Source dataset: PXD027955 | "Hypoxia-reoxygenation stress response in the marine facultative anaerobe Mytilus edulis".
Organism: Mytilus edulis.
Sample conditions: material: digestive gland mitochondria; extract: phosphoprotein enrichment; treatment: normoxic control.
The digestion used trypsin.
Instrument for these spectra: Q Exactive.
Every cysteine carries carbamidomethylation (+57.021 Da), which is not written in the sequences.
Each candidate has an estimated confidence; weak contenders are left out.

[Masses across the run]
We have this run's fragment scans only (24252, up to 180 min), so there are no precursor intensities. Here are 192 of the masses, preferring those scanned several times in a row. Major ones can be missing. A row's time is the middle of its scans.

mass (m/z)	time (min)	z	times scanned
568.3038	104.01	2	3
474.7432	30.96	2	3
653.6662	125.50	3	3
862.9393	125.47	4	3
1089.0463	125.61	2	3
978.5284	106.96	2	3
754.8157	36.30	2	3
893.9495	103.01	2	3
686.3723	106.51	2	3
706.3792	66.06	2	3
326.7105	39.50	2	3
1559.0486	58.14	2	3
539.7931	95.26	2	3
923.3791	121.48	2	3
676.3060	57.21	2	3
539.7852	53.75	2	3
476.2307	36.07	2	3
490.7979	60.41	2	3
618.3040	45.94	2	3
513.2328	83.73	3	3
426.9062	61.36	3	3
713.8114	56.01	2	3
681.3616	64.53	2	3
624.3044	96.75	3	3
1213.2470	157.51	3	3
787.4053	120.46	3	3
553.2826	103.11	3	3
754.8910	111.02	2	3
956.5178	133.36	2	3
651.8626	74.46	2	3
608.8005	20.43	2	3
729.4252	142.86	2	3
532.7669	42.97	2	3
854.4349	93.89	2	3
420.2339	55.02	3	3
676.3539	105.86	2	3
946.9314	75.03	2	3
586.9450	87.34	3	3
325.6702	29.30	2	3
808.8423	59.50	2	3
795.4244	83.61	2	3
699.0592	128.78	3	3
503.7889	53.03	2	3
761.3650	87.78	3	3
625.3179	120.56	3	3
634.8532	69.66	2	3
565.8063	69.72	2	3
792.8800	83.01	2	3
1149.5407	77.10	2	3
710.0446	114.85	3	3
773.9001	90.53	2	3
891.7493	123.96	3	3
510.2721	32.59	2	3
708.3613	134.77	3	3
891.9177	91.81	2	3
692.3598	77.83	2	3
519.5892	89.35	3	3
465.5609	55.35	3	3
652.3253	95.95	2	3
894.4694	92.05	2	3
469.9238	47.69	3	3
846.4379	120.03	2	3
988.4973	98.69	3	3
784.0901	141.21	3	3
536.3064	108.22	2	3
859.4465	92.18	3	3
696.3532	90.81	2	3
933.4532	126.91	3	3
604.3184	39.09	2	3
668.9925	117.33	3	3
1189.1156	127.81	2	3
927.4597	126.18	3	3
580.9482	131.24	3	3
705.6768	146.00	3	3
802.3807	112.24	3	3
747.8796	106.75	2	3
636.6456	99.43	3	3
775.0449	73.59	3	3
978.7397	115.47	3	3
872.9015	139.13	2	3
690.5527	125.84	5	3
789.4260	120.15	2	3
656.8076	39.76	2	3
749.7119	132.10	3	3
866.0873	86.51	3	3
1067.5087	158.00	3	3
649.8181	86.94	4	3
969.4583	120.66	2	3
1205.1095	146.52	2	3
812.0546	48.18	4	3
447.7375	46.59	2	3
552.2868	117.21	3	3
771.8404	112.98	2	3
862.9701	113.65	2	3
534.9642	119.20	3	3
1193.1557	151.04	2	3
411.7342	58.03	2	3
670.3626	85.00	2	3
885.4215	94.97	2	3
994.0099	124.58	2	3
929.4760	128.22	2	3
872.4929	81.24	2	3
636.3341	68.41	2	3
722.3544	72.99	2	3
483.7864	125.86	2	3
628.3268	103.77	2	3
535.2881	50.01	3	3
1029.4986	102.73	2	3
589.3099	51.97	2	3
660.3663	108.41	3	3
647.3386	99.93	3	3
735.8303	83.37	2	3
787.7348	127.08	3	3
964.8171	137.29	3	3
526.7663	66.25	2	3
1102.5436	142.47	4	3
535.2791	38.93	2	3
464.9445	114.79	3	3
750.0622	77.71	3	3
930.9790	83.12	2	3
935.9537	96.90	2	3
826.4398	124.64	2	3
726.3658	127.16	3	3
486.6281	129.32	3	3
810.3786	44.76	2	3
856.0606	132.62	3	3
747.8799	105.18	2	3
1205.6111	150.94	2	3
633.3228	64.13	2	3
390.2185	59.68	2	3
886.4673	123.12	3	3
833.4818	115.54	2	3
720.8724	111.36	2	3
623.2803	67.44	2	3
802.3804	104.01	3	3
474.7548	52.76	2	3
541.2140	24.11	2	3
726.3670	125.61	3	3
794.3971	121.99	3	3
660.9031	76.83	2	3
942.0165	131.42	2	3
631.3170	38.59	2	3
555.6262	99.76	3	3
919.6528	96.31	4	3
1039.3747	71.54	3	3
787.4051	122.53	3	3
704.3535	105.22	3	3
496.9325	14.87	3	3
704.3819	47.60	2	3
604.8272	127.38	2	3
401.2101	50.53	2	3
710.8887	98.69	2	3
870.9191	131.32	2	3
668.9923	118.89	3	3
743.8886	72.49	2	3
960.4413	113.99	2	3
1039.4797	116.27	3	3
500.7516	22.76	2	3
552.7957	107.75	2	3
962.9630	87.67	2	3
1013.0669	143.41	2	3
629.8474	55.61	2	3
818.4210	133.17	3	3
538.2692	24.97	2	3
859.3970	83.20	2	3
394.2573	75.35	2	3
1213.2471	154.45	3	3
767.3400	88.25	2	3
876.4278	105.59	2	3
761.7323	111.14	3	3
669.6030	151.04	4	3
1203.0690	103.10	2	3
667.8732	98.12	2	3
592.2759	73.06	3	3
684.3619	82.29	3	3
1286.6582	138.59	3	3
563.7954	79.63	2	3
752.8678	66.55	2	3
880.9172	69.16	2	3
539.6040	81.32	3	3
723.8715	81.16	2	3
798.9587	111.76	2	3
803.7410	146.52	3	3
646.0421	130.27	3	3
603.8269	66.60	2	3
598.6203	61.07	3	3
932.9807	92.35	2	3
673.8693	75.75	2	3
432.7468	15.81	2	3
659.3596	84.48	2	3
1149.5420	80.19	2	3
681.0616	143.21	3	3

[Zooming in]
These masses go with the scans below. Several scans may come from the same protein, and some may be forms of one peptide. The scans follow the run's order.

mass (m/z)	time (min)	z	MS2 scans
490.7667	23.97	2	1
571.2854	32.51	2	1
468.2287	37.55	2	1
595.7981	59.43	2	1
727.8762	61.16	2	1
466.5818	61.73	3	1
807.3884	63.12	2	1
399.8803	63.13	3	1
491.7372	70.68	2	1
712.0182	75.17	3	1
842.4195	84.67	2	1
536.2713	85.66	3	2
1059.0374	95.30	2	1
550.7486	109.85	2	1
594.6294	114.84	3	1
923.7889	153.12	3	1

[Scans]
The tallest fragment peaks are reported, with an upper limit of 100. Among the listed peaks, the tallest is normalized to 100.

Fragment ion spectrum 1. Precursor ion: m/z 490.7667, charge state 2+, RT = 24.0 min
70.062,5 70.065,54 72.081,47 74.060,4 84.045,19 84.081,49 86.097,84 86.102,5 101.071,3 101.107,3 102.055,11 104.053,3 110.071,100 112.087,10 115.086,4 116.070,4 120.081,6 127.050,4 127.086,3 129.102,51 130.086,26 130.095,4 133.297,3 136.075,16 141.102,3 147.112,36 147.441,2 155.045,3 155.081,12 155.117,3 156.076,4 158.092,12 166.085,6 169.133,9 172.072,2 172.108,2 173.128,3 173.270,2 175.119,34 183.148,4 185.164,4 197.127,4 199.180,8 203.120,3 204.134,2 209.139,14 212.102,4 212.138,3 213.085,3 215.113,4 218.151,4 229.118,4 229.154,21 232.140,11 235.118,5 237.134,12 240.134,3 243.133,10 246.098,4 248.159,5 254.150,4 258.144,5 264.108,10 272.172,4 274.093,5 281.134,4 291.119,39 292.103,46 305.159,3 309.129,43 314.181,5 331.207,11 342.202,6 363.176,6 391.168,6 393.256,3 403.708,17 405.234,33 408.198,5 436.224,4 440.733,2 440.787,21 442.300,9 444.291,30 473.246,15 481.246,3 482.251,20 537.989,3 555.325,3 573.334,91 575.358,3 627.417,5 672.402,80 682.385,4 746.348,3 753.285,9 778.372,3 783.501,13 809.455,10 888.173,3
Proposed sequence: GNHVELVGR [99%]
Peak labels: H immonium (110.07) | y5 (573.33) | L/I immonium (86.10) | y6 (672.40) | V immonium (72.08) | b3-17 (292.10) | b3 (309.13) | b3-18 (291.12) | y1 (175.12) | y7^2 (405.23) | y4 (444.29) | prec-17^2 (482.25) | E-18 immonium (84.05) | b8^2 (403.71) | int. HV-28 (209.14) | y1-17 (158.09) | int. HV (237.13) | y2 (232.14) | y3 (331.21) | E immonium (102.06) | R-17 immonium (112.09) | int. EL (243.13) | y7 (809.46) | int. VEL (342.20) | b4-17 (391.17) | b4 (408.20) | y3-17 (314.18) | int. VE (229.12) | a3 (281.13) | y2-17 (215.11) | y5-18 (555.33) | b2-17 (155.05) | b2 (172.07)

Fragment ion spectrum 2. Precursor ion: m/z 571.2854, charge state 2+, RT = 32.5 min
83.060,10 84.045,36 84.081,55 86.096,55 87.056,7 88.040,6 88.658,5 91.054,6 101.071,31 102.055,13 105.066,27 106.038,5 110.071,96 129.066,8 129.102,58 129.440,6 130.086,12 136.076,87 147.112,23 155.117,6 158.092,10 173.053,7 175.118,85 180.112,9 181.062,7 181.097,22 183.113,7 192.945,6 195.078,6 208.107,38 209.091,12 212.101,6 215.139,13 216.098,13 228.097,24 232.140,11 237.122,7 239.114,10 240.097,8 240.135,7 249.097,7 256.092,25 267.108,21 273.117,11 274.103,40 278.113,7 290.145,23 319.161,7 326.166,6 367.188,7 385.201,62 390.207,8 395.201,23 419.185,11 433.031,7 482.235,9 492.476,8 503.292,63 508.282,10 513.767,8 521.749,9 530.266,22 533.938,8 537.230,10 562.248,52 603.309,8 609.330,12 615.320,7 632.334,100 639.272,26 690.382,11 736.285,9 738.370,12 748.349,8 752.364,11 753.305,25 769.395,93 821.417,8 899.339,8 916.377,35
Proposed sequence: DGTVHELTNR [99%]
Peak labels: y5 (632.33) | H immonium (110.07) | y6 (769.40) | y1 (175.12) | y4 (503.29) | y6^2 (385.20) | L/I immonium (86.10) | b3 (274.10) | E-18 immonium (84.05) | b6 (639.27) | b3-18 (256.09) | int. GTVH (395.20) | int. HE (267.11) | int. TN (216.10) | E immonium (102.06) | int. LT (215.14) | b7 (752.36) | y1-17 (158.09) | int. HE-28 (239.11) | y3 (390.21) | y9^2 (513.77) | N immonium (87.06) | b2 (173.05) | int. HE-18 (249.10) | a1 (88.04)

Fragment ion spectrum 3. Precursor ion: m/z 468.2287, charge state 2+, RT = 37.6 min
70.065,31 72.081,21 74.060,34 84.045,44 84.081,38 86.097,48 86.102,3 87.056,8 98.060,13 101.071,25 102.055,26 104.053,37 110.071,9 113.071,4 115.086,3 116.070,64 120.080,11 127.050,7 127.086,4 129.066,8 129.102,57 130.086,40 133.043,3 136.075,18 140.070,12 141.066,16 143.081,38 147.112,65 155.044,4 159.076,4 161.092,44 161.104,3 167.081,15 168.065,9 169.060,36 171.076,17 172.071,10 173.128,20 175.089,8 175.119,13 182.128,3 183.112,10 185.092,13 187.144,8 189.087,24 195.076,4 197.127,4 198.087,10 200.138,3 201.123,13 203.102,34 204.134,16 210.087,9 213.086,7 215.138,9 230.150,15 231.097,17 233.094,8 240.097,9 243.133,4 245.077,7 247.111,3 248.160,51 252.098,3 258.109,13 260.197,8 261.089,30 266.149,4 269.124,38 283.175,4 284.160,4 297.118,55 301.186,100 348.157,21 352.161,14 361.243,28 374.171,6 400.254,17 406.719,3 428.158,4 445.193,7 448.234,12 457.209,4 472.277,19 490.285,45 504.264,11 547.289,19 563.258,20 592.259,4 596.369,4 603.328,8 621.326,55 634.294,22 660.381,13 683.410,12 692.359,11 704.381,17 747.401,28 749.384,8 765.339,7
Proposed sequence: EGGAMELTK [99%]
Peak labels: y1 (147.11) | y1-18 (129.10) | y5 (621.33) | b4-18 (297.12) | y2 (248.16) | L/I immonium (86.10) | y4 (490.29) | E-18 immonium (84.05) | y1-17 (130.09) | K-17 immonium (84.08) | M immonium (104.05) | b2-18 (169.06) | T immonium (74.06) | y3 (361.24) | a1 (102.06) | y4-18 (472.28) | y2-18 (230.15) | y6 (692.36) | y7 (749.38) | int. MEL (374.17) | b5-18 (428.16) | a2 (159.08)
Further peaks fit a co-eluting peptide: STSLM[Oxidation]VPGK (2+, m/z 468.25): b2 (189.09) | y2 (204.13) | y3 (301.19) | y4 (400.25) | y5 (547.29) | y7 (747.40)

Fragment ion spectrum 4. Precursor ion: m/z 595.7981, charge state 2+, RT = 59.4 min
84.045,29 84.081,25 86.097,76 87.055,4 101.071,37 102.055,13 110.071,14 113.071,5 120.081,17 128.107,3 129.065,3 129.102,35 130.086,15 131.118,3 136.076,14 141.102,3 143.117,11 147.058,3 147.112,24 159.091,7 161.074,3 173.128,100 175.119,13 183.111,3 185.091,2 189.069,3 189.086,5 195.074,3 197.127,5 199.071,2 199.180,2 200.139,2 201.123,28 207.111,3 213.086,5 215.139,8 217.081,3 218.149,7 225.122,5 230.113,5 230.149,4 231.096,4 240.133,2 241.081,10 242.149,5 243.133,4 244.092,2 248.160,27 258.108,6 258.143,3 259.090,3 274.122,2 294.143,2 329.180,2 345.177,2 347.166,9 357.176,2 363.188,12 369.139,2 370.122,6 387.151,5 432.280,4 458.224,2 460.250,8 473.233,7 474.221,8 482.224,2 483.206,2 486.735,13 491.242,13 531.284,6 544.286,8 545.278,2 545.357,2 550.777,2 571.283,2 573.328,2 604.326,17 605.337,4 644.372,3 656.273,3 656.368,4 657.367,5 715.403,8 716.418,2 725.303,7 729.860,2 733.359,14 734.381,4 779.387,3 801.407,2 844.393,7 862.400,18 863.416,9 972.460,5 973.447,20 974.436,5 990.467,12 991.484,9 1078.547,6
Proposed sequence: KAEEEAEKEK [65%]
Peak labels: y1-18 (129.10) | E-18 immonium (84.05) | K-17 immonium (84.08) | y1 (147.11) | y8-18 (973.45) | y7 (862.40) | y5 (604.33) | y1-17 (130.09) | y6 (733.36) | E immonium (102.06) | y7-18 (844.39) | y8-17 (974.44) | b2-17 (183.11) | y2-18 (258.14) | b3 (329.18) | b4 (458.22) | b2 (200.14)

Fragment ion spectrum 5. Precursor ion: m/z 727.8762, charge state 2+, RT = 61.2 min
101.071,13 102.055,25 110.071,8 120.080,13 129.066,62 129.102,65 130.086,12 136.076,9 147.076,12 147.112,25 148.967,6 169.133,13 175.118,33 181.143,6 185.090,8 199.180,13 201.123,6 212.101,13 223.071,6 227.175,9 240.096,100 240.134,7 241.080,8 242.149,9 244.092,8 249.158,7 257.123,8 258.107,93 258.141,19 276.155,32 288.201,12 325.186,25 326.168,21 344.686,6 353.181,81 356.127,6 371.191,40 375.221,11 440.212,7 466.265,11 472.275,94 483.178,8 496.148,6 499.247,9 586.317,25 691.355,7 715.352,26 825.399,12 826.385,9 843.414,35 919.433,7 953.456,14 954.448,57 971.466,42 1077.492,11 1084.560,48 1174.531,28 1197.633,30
Proposed sequence: EQLLQQENPVEK [99%]
Peak labels: b2-18 (240.10) | y4 (472.28) | b2 (258.11) | b3-18 (353.18) | y1-18 (129.10) | y8-17 (954.45) | y9 (1084.56) | y8 (971.47) | b3 (371.19) | y7 (843.41) | y2 (276.16) | y10 (1197.63) | y6 (715.35) | y1 (147.11) | a1 (102.06) | y5 (586.32) | int. PVE (326.17) | y2-18 (258.14) | y8-18 (953.46) | int. NP (212.10) | int. LL-28 (199.18) | Q immonium (101.07) | y1-17 (130.09) | y7-18 (825.40) | y3 (375.22) | b4-18 (466.27) | y7-17 (826.39) | int. QL (242.15) | int. LL (227.18) | int. LQQE (499.25) | int. EN (244.09) | b2-17 (241.08) | int. QQ (257.12) | int. ENPV (440.21)

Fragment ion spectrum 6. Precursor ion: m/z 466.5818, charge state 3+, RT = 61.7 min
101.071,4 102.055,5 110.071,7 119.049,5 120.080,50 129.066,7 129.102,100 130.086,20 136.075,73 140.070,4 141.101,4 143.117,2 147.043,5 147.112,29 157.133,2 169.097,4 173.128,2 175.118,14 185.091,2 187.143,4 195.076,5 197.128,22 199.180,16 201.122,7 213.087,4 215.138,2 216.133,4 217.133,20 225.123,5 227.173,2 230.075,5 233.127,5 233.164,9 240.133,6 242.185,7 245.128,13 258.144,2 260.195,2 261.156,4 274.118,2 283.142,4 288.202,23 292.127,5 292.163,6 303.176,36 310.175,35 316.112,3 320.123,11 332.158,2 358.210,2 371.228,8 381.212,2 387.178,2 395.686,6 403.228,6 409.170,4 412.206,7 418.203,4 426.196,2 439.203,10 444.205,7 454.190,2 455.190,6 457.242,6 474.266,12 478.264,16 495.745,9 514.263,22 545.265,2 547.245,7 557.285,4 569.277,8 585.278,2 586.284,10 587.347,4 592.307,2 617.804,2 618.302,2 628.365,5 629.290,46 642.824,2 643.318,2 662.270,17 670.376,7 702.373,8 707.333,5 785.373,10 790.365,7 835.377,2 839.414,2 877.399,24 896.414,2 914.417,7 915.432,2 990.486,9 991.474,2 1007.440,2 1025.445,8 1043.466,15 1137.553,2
Proposed sequence: ILKEEGVN[Deamidated]GFYK [99%]
Peak labels: y1-18 (129.10) | Y immonium (136.08) | F immonium (120.08) | y5 (629.29) | y2 (310.18) | y1 (147.11) | y4 (514.26) | y1-17 (130.09) | a2 (199.18) | y9 (1043.47) | int. N[Deamidated]GF (320.12) | y10^2 (586.28) | y7 (785.37) | int. LKE (371.23) | y9-18 (1025.45) | b6 (670.38) | y8 (914.42) | int. KEEG (444.21) | y2-18 (292.16) | y3 (457.24) | E immonium (102.06) | int. EEG (316.11) | b2 (227.17) | b11-17^2 iso1 (618.30) | b11-17^2 (617.80) | y11^2 (642.82) | y8-18 (896.41)

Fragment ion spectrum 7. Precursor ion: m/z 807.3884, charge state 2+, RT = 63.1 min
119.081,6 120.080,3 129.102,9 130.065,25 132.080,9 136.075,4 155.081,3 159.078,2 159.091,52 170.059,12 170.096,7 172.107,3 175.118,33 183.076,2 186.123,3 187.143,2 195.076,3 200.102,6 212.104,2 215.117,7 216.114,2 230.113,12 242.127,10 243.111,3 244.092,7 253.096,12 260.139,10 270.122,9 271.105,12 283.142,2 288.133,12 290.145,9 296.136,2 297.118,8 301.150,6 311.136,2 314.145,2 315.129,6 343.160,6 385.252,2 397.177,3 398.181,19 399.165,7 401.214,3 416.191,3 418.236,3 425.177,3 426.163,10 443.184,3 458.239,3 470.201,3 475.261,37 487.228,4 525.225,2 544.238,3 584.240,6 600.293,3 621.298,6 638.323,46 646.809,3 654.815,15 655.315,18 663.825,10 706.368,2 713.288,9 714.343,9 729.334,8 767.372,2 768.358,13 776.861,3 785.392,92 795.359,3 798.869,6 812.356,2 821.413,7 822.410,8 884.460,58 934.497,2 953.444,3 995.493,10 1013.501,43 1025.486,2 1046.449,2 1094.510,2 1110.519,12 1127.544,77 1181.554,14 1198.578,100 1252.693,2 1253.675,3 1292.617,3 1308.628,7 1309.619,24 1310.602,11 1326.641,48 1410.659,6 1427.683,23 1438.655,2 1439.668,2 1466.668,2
Proposed sequence: WTQANEVFYGKDR [99%]
Peak labels: y10 (1198.58) | y6 (785.39) | y9 (1127.54) | y7 (884.46) | W immonium (159.09) | y11 (1326.64) | y5 (638.32) | y8 (1013.50) | y4 (475.26) | y1 (175.12) | y11-17 (1309.62) | y12 (1427.68) | b3-18 (398.18) | y11-17^2 (655.32) | y11-18^2 (654.82) | y10-17 (1181.55) | y6-17 (768.36) | y9-17 (1110.52) | int. TQ (230.11) | b2 (288.13) | a2 (260.14) | y11^2 (663.83) | y8-18 (995.49) | y12^2 (714.34) | y2 (290.15) | b2-18 (270.12) | b6-17 (713.29) | int. ANE-18 (297.12) | int. NE (244.09) | b3-17 (399.17) | y11-18 (1308.63) | prec-17^2 (798.87) | int. TQA (301.15) | y12-17 (1410.66) | int. NEV (343.16) | y5-17 (621.30) | int. QA (200.10) | int. ANE (315.13) | b5-17 (584.24) | Y immonium (136.08) | b4 (487.23) | y3 (418.24) | int. QA-28 (172.11) | b3 (416.19) | int. GK (186.12) | int. QANE (443.18) | y3-17 (401.21) | F immonium (120.08) | b4-17 (470.20) | y4-17 (458.24) | b7-17 (812.36) | int. FY-28 (283.14) | int. QAN (314.15) | int. FY (311.14) | int. TQ-18 (212.10)

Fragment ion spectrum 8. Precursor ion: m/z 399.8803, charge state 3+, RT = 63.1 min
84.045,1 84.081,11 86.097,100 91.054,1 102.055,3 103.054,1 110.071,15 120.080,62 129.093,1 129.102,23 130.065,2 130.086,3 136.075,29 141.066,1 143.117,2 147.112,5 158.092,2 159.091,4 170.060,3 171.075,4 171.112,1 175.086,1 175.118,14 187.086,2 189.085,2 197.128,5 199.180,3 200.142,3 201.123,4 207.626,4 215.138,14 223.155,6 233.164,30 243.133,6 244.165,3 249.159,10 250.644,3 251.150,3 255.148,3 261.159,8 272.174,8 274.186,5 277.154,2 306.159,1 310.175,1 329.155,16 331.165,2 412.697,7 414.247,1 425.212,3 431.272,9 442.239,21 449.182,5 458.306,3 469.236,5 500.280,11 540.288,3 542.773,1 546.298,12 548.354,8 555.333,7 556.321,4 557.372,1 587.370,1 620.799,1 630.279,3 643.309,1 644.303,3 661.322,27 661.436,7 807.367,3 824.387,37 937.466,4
Proposed sequence: IFLYDDQKR [99%]
Peak labels: L/I immonium (86.10) | F immonium (120.08) | y6 (824.39) | a2 (233.16) | Y immonium (136.08) | y5 (661.32) | y1 (175.12) | y4 (546.30) | K-17 immonium (84.08) | int. LY-28 (249.16) | y3 (431.27) | b2 (261.16) | y6^2 (412.70) | y7^2 (469.24) | y7 (937.47) | y3-17^2 (207.63) | y6-17 (807.37) | y5-17 (644.30) | y1-17 (158.09) | y5^2 (331.17) | int. LY (277.15) | Q-17 immonium (84.05) | y5-18 (643.31) | y3-17 (414.25) | y8^2 (542.77)

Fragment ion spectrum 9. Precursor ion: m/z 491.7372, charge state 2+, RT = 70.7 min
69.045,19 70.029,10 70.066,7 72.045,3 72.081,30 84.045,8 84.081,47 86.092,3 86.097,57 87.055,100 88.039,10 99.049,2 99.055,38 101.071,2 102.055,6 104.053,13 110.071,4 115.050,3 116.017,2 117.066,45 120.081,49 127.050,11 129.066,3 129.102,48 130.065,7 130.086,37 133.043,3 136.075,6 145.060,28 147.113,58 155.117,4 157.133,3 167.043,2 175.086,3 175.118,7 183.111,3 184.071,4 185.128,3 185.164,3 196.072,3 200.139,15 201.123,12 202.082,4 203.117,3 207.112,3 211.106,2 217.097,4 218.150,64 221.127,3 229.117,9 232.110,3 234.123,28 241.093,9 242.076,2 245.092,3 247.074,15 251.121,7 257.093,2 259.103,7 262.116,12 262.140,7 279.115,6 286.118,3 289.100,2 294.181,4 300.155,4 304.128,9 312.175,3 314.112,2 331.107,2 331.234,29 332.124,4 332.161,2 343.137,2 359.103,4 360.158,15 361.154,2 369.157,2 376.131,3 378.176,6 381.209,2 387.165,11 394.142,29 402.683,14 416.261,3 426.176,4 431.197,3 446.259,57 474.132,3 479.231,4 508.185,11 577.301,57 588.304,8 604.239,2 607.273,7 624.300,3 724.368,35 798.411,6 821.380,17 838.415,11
Proposed sequence: GSNFMDIAK [99%]
Peak labels: N immonium (87.06) | y2 (218.15) | y1 (147.11) | L/I immonium (86.10) | y5 (577.30) | y4 (446.26) | F immonium (120.08) | y1-18 (129.10) | K-17 immonium (84.08) | a2 (117.07) | y1-17 (130.09) | y6 (724.37) | y3 (331.23) | int. FMD (394.14) | int. NF-28 (234.12) | b2 (145.06) | y7-17 (821.38) | int. MD (247.07) | y2-18 (200.14) | int. MDI (360.16) | M immonium (104.05) | y2-17 (201.12) | int. NF (262.12) | b2-18 (127.05) | y7 (838.42) | int. NFMD (508.19) | D immonium (88.04) | int. DI (229.12) | b3-18 (241.09) | b3 (259.10) | int. FM-28 (251.12) | int. FM (279.12) | int. SN (202.08) | int. SN-18 (184.07) | int. DIA (300.16) | int. MDIA (431.20) | int. IA (185.13) | int. IA-28 (157.13) | b3-17 (242.08)

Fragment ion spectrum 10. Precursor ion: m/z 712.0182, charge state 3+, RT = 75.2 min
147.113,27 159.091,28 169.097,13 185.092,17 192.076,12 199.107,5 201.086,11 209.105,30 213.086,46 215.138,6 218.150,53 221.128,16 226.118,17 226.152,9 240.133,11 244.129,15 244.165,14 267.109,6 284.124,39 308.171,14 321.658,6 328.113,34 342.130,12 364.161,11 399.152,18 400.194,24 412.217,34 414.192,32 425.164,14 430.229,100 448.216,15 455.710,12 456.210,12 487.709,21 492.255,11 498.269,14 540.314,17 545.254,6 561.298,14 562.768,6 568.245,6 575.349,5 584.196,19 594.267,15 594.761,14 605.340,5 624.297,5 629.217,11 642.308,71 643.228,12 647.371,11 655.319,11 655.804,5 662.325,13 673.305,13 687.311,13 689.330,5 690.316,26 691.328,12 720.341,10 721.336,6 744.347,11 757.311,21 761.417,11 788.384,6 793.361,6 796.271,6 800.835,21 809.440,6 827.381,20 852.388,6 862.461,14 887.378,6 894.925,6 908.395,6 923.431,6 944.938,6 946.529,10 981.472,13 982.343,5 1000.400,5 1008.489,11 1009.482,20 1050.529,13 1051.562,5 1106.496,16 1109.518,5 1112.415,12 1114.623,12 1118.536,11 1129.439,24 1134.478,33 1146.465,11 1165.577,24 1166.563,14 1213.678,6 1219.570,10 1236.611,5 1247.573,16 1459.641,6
Proposed sequence: RFEQEHM[Oxidation]VN[Deamidated]WITSNVVK [50%]
Peak labels: b6^2 (414.19) | W immonium (159.09) | y1 (147.11) | b5 (690.32) | b7^2 (487.71) | b6 (827.38) | b8-64 (1009.48) | b9^2 (594.76) | b5-17 (673.31) | a5 (662.33) | b11^2 (744.35) | y6 (647.37) | y8 (946.53) | b15^2 (944.94)

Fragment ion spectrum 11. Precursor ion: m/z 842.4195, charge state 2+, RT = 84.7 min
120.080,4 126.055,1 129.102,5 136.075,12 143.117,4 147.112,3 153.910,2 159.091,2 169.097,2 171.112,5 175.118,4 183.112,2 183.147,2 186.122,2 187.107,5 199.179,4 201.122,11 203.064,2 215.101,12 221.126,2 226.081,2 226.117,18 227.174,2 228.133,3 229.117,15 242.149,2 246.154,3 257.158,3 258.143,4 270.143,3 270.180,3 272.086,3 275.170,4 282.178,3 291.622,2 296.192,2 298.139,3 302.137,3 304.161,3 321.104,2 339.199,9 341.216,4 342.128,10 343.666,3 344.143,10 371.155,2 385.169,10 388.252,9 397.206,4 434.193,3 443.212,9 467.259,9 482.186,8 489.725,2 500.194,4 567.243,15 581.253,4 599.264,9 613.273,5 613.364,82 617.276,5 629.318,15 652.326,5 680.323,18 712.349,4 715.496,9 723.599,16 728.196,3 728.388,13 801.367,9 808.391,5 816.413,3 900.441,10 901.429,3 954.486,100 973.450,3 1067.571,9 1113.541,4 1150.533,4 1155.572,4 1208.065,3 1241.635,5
Proposed sequence: VDLDSSIPEDPQIQK [90%]
Peak labels: y8 (954.49) | y5 (613.36) | int. PQ (226.12) | int. PEDPQI (680.32) | int. DL (229.12) | y6 (728.39) | b2 (215.10) | int. SI (201.12) | int. PED (342.13) | int. DLD (344.14) | y3 (388.25) | b6-18 (599.26) | int. PQI (339.20) | b4 (443.21) | y9 (1067.57) | int. PQIQ (467.26) | y1-18 (129.10) | a2 (187.11) | y11 (1241.64) | b6 (617.28) | y2-17 (258.14) | b11-18 (1150.53) | b7-18 (712.35) | y2 (275.17) | y2-18 (257.16) | y1 (147.11) | int. QI (242.15) | int. SI-18 (183.11) | int. DS (203.06)

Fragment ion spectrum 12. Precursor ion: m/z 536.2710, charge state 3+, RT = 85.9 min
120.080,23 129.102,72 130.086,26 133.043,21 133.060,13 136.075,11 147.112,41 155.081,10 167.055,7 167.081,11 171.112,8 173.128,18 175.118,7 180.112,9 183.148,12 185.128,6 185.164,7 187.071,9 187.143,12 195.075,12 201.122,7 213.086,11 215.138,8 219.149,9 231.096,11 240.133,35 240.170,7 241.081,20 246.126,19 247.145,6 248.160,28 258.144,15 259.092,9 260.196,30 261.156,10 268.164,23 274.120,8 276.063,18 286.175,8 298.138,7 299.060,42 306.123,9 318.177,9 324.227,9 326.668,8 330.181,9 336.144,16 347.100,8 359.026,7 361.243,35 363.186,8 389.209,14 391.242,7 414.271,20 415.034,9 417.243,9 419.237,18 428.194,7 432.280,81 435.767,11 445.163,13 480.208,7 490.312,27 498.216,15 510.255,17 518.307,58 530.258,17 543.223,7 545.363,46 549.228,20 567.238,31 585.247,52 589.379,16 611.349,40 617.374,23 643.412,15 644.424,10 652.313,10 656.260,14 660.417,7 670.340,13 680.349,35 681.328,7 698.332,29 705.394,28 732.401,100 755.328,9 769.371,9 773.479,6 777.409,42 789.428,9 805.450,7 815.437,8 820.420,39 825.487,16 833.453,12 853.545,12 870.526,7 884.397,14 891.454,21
Proposed sequence: EEEKSIADCIATLK [99%]
Peak labels: y4 (432.28) | y1-18 (129.10) | b5-18 (585.25) | y5 (545.36) | y1 (147.11) | y7 (820.42) | y3 (361.24) | y2 (260.20) | b6-18 (698.33) | y6 (705.39) | y1-17 (130.09) | int. IAT-18 (268.16) | y8 (891.45) | C(cam) immonium (133.04) | y4-18 (414.27) | b2-18 (241.08) | b4-18 (498.22) | b8-18 (884.40) | a2 (231.10) | b7-18 (769.37) | b2 (259.09) | int. ADC (347.10) | int. IAT (286.18)

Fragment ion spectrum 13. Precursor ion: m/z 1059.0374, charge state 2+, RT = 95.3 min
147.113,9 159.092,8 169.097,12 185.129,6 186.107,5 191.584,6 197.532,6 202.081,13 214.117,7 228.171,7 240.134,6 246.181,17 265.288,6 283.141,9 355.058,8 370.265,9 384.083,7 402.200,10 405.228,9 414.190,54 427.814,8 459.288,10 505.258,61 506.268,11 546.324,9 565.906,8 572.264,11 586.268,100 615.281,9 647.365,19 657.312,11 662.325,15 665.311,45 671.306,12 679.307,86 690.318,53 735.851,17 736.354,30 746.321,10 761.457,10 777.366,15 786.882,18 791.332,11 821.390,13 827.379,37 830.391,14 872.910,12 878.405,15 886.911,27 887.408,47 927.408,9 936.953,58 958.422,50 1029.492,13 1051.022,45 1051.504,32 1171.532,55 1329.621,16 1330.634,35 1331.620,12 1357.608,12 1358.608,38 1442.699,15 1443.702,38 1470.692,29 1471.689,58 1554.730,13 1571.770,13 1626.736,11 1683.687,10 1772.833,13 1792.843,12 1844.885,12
Proposed sequence: RFEQEHMVNWITSNVVK [99%]
Peak labels: b9^2 (586.27) | b10^2 (679.31) | b9 (1171.53) | b5 (690.32) | b7 (958.42) | b14^2 iso1 (887.41) | b6 (827.38) | b11^2 iso1 (736.35) | b11 (1470.69) | b14^2 (886.91) | y6 (647.37) | b11^2 (735.85) | y2 (246.18) | a10 (1329.62) | a5 (662.33) | a11 (1442.70) | b14-17^2 (878.41) | b12-18^2 (777.37) | int. SN (202.08) | b10 (1357.61) | y4 (459.29) | int. TSNV (402.20) | y1 (147.11) | a3 (405.23) | y5 (546.32) | W immonium (159.09) | y2-18 (228.17) | int. VN (214.12)

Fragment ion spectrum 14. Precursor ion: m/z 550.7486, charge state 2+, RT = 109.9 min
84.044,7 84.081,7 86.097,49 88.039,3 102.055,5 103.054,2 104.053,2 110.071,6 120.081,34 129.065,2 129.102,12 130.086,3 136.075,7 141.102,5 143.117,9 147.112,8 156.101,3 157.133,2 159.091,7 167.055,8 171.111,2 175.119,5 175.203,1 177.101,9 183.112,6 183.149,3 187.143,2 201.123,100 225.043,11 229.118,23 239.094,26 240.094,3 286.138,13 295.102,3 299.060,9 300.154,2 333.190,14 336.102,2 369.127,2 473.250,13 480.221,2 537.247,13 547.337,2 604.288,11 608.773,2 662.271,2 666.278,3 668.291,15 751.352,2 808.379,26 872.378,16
Proposed sequence: DLGFMGM[Oxidation]WK [99%]
Peak labels: a2 (201.12) | L/I immonium (86.10) | F immonium (120.08) | y7-64 (808.38) | b2 (229.12) | y7 (872.38) | y5 (668.29) | y2 (333.19) | y4 (537.25) | b3 (286.14) | y4-64 (473.25) | y1-18 (129.10) | y5-64 (604.29) | int. LG-28 (143.12) | y1 (147.11) | W immonium (159.09) | K-17 immonium (84.08) | y1-17 (130.09) | a1 (88.04) | M immonium (104.05) | y6-64 (751.35) | int. LG (171.11) | int. MGM[Oxidation] (336.10) | y3 (480.22)

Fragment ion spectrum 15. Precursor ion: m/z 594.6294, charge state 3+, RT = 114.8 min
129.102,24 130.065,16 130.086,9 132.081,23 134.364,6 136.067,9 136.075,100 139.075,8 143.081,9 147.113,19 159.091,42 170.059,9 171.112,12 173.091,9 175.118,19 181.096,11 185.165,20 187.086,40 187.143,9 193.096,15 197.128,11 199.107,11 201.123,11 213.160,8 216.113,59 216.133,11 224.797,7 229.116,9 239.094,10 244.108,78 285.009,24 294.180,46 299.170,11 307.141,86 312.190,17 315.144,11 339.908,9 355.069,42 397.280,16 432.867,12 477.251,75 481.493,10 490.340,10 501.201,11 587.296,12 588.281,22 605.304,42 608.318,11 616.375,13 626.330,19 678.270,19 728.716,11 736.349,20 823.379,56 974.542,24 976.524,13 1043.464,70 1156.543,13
Proposed sequence: GWAPTLIGYSMQGICK [99%]
Peak labels: Y immonium (136.08) | y2 (307.14) | b2 (244.11) | y4 (477.25) | y9 (1043.46) | a2 (216.11) | y7 (823.38) | int. PTL-18 (294.18) | W immonium (159.09) | y5 (605.30) | y1-18 (129.10) | y5-17 (588.28) | y6 (736.35) | y1 (147.11) | b6 (626.33) | int. PTL (312.19) | y10 (1156.54) | int. IG (171.11) | int. PT-18 (181.10) | b3 (315.14) | int. QGI (299.17) | b6-18 (608.32) | int. PT (199.11) | y1-17 (130.09)

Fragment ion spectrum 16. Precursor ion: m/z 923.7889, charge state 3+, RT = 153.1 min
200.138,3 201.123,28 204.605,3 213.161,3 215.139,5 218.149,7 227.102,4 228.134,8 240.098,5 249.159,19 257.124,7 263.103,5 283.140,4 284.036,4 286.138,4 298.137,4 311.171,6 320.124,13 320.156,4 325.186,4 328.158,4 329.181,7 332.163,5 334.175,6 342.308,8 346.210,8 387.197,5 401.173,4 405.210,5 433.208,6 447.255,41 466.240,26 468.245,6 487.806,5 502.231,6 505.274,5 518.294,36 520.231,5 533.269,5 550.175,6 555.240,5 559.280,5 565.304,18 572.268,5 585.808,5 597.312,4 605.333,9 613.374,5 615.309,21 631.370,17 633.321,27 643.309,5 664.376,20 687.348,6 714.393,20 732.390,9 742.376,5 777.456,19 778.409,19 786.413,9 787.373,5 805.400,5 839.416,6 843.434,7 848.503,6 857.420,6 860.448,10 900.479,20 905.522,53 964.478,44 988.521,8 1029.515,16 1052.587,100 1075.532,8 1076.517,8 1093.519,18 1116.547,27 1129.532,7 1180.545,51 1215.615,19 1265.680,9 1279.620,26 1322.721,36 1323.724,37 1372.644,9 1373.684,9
Proposed sequence: TVFDGIVQQSLDSVVSEGEM[Oxidation]LATQAK via the M+1 peak [60%]; alternatively TVFDGIVQQ[Deamidated]SLDSVVSEGEM[Oxidation]LATQAK [25%]
Peak labels for the leading candidate: y11 (1180.55) | y9 (964.48) | y4 (447.26) | y5 (518.29) | b2 (201.12) | b6 (633.32) | y21-17^2 (1116.55) | y12 (1279.62) | b6-18 (615.31) | y9-64 (900.48) | y12-64 (1215.62) | y7 (778.41) | y10 (1093.52) | y6 (631.37) | y10-64 (1029.52) | int. FDG (320.12) | b8 (860.45) | b7 (732.39) | int. VQ (228.13) | b9 (988.52) | b10 (1075.53) | y3 (346.21) | b8-17 (843.43) | y3-17 (329.18) | y2 (218.15) | int. QQ (257.12) | b5-18 (502.23) | int. FDGI (433.21) | b5 (520.23) | y6-18 (613.37) | int. FD (263.10) | int. M[Oxidation]LA (332.16) | int. DGI (286.14) | int. IV (213.16) | y2-18 (200.14)

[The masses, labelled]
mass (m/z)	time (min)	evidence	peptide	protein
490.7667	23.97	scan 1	GNHVELVGR	Large ribosomal subunit protein mL49 (A0A8S3UYR2)
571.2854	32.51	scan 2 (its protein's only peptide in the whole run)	DGTVHELTNR	Exocyst complex component 7 (A0A8S3UAF4) (rests on one peptide)
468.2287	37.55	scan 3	EGGAMELTK	SLC25A3 (A0A8S3VLU2)
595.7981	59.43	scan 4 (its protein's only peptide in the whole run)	KAEEEAEKEK (uncertain)	Uncharacterized protein (A0A8S3TWI2), if the peptide is right (rests on one peptide)
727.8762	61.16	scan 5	EQLLQQENPVEK	RABGAP1 (A0A8S3SJC5)
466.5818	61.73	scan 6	ILKEEGVN[Deamidated]GFYK	SLC25A3 (A0A8S3VLU2)
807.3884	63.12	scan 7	WTQANEVFYGKDR	ATP synthase subunit b (A0A8S3S1F7)
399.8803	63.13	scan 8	IFLYDDQKR	E3.1.3.5 (A0A8S3Q0V9)
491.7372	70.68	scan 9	GSNFMDIAK	SLC25A3 (A0A8S3VLU2)
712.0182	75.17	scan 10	RFEQEHM[Oxidation]VN[Deamidated]WITSNVVK (uncertain)	ATP synthase subunit b (A0A8S3S1F7), if the peptide is right
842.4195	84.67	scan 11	VDLDSSIPEDPQIQK	E3.1.3.5 (A0A8S3Q0V9)
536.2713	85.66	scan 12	EEEKSIADCIATLK	ATP synthase subunit b (A0A8S3S1F7)
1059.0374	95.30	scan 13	RFEQEHMVNWITSNVVK	ATP synthase subunit b (A0A8S3S1F7)
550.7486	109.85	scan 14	DLGFMGM[Oxidation]WK	SLC25A3 (A0A8S3VLU2)
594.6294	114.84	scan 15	GWAPTLIGYSMQGICK	SLC25A3 (A0A8S3VLU2)
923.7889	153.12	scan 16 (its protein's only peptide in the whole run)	TVFDGIVQQSLDSVVSEGEM[Oxidation]LATQAK via the M+1 peak (uncertain)	Exocyst complex component 7 (A0A8S3UAF4) (rests on one peptide)

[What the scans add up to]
- Scans 2 and 16: 2 peptides of Exocyst complex component 7 (MEDL_54941, A0A8S3UAF4). These scans cover residues 320-345 and 431-440 of its 689 residues.
- Scans 3, 6, 9, 14 and 15: 5 peptides of SLC25A3 (MEDL_67420, A0A8S3VLU2). These scans cover residues 157-181, 251-262 and 340-357 of its 404 residues.
- Scans 7, 12 and 13: 3 peptides of ATP synthase subunit b (MEDL_26226, A0A8S3S1F7). These scans cover residues 58-70, 243-259 and 265-278 of its 288 residues. Scan 10 may belong here too.
- Scans 8 and 11: 2 peptides of E3.1.3.5 (MEDL_5291, A0A8S3Q0V9). These scans cover residues 109-123 and 247-255 of its 308 residues.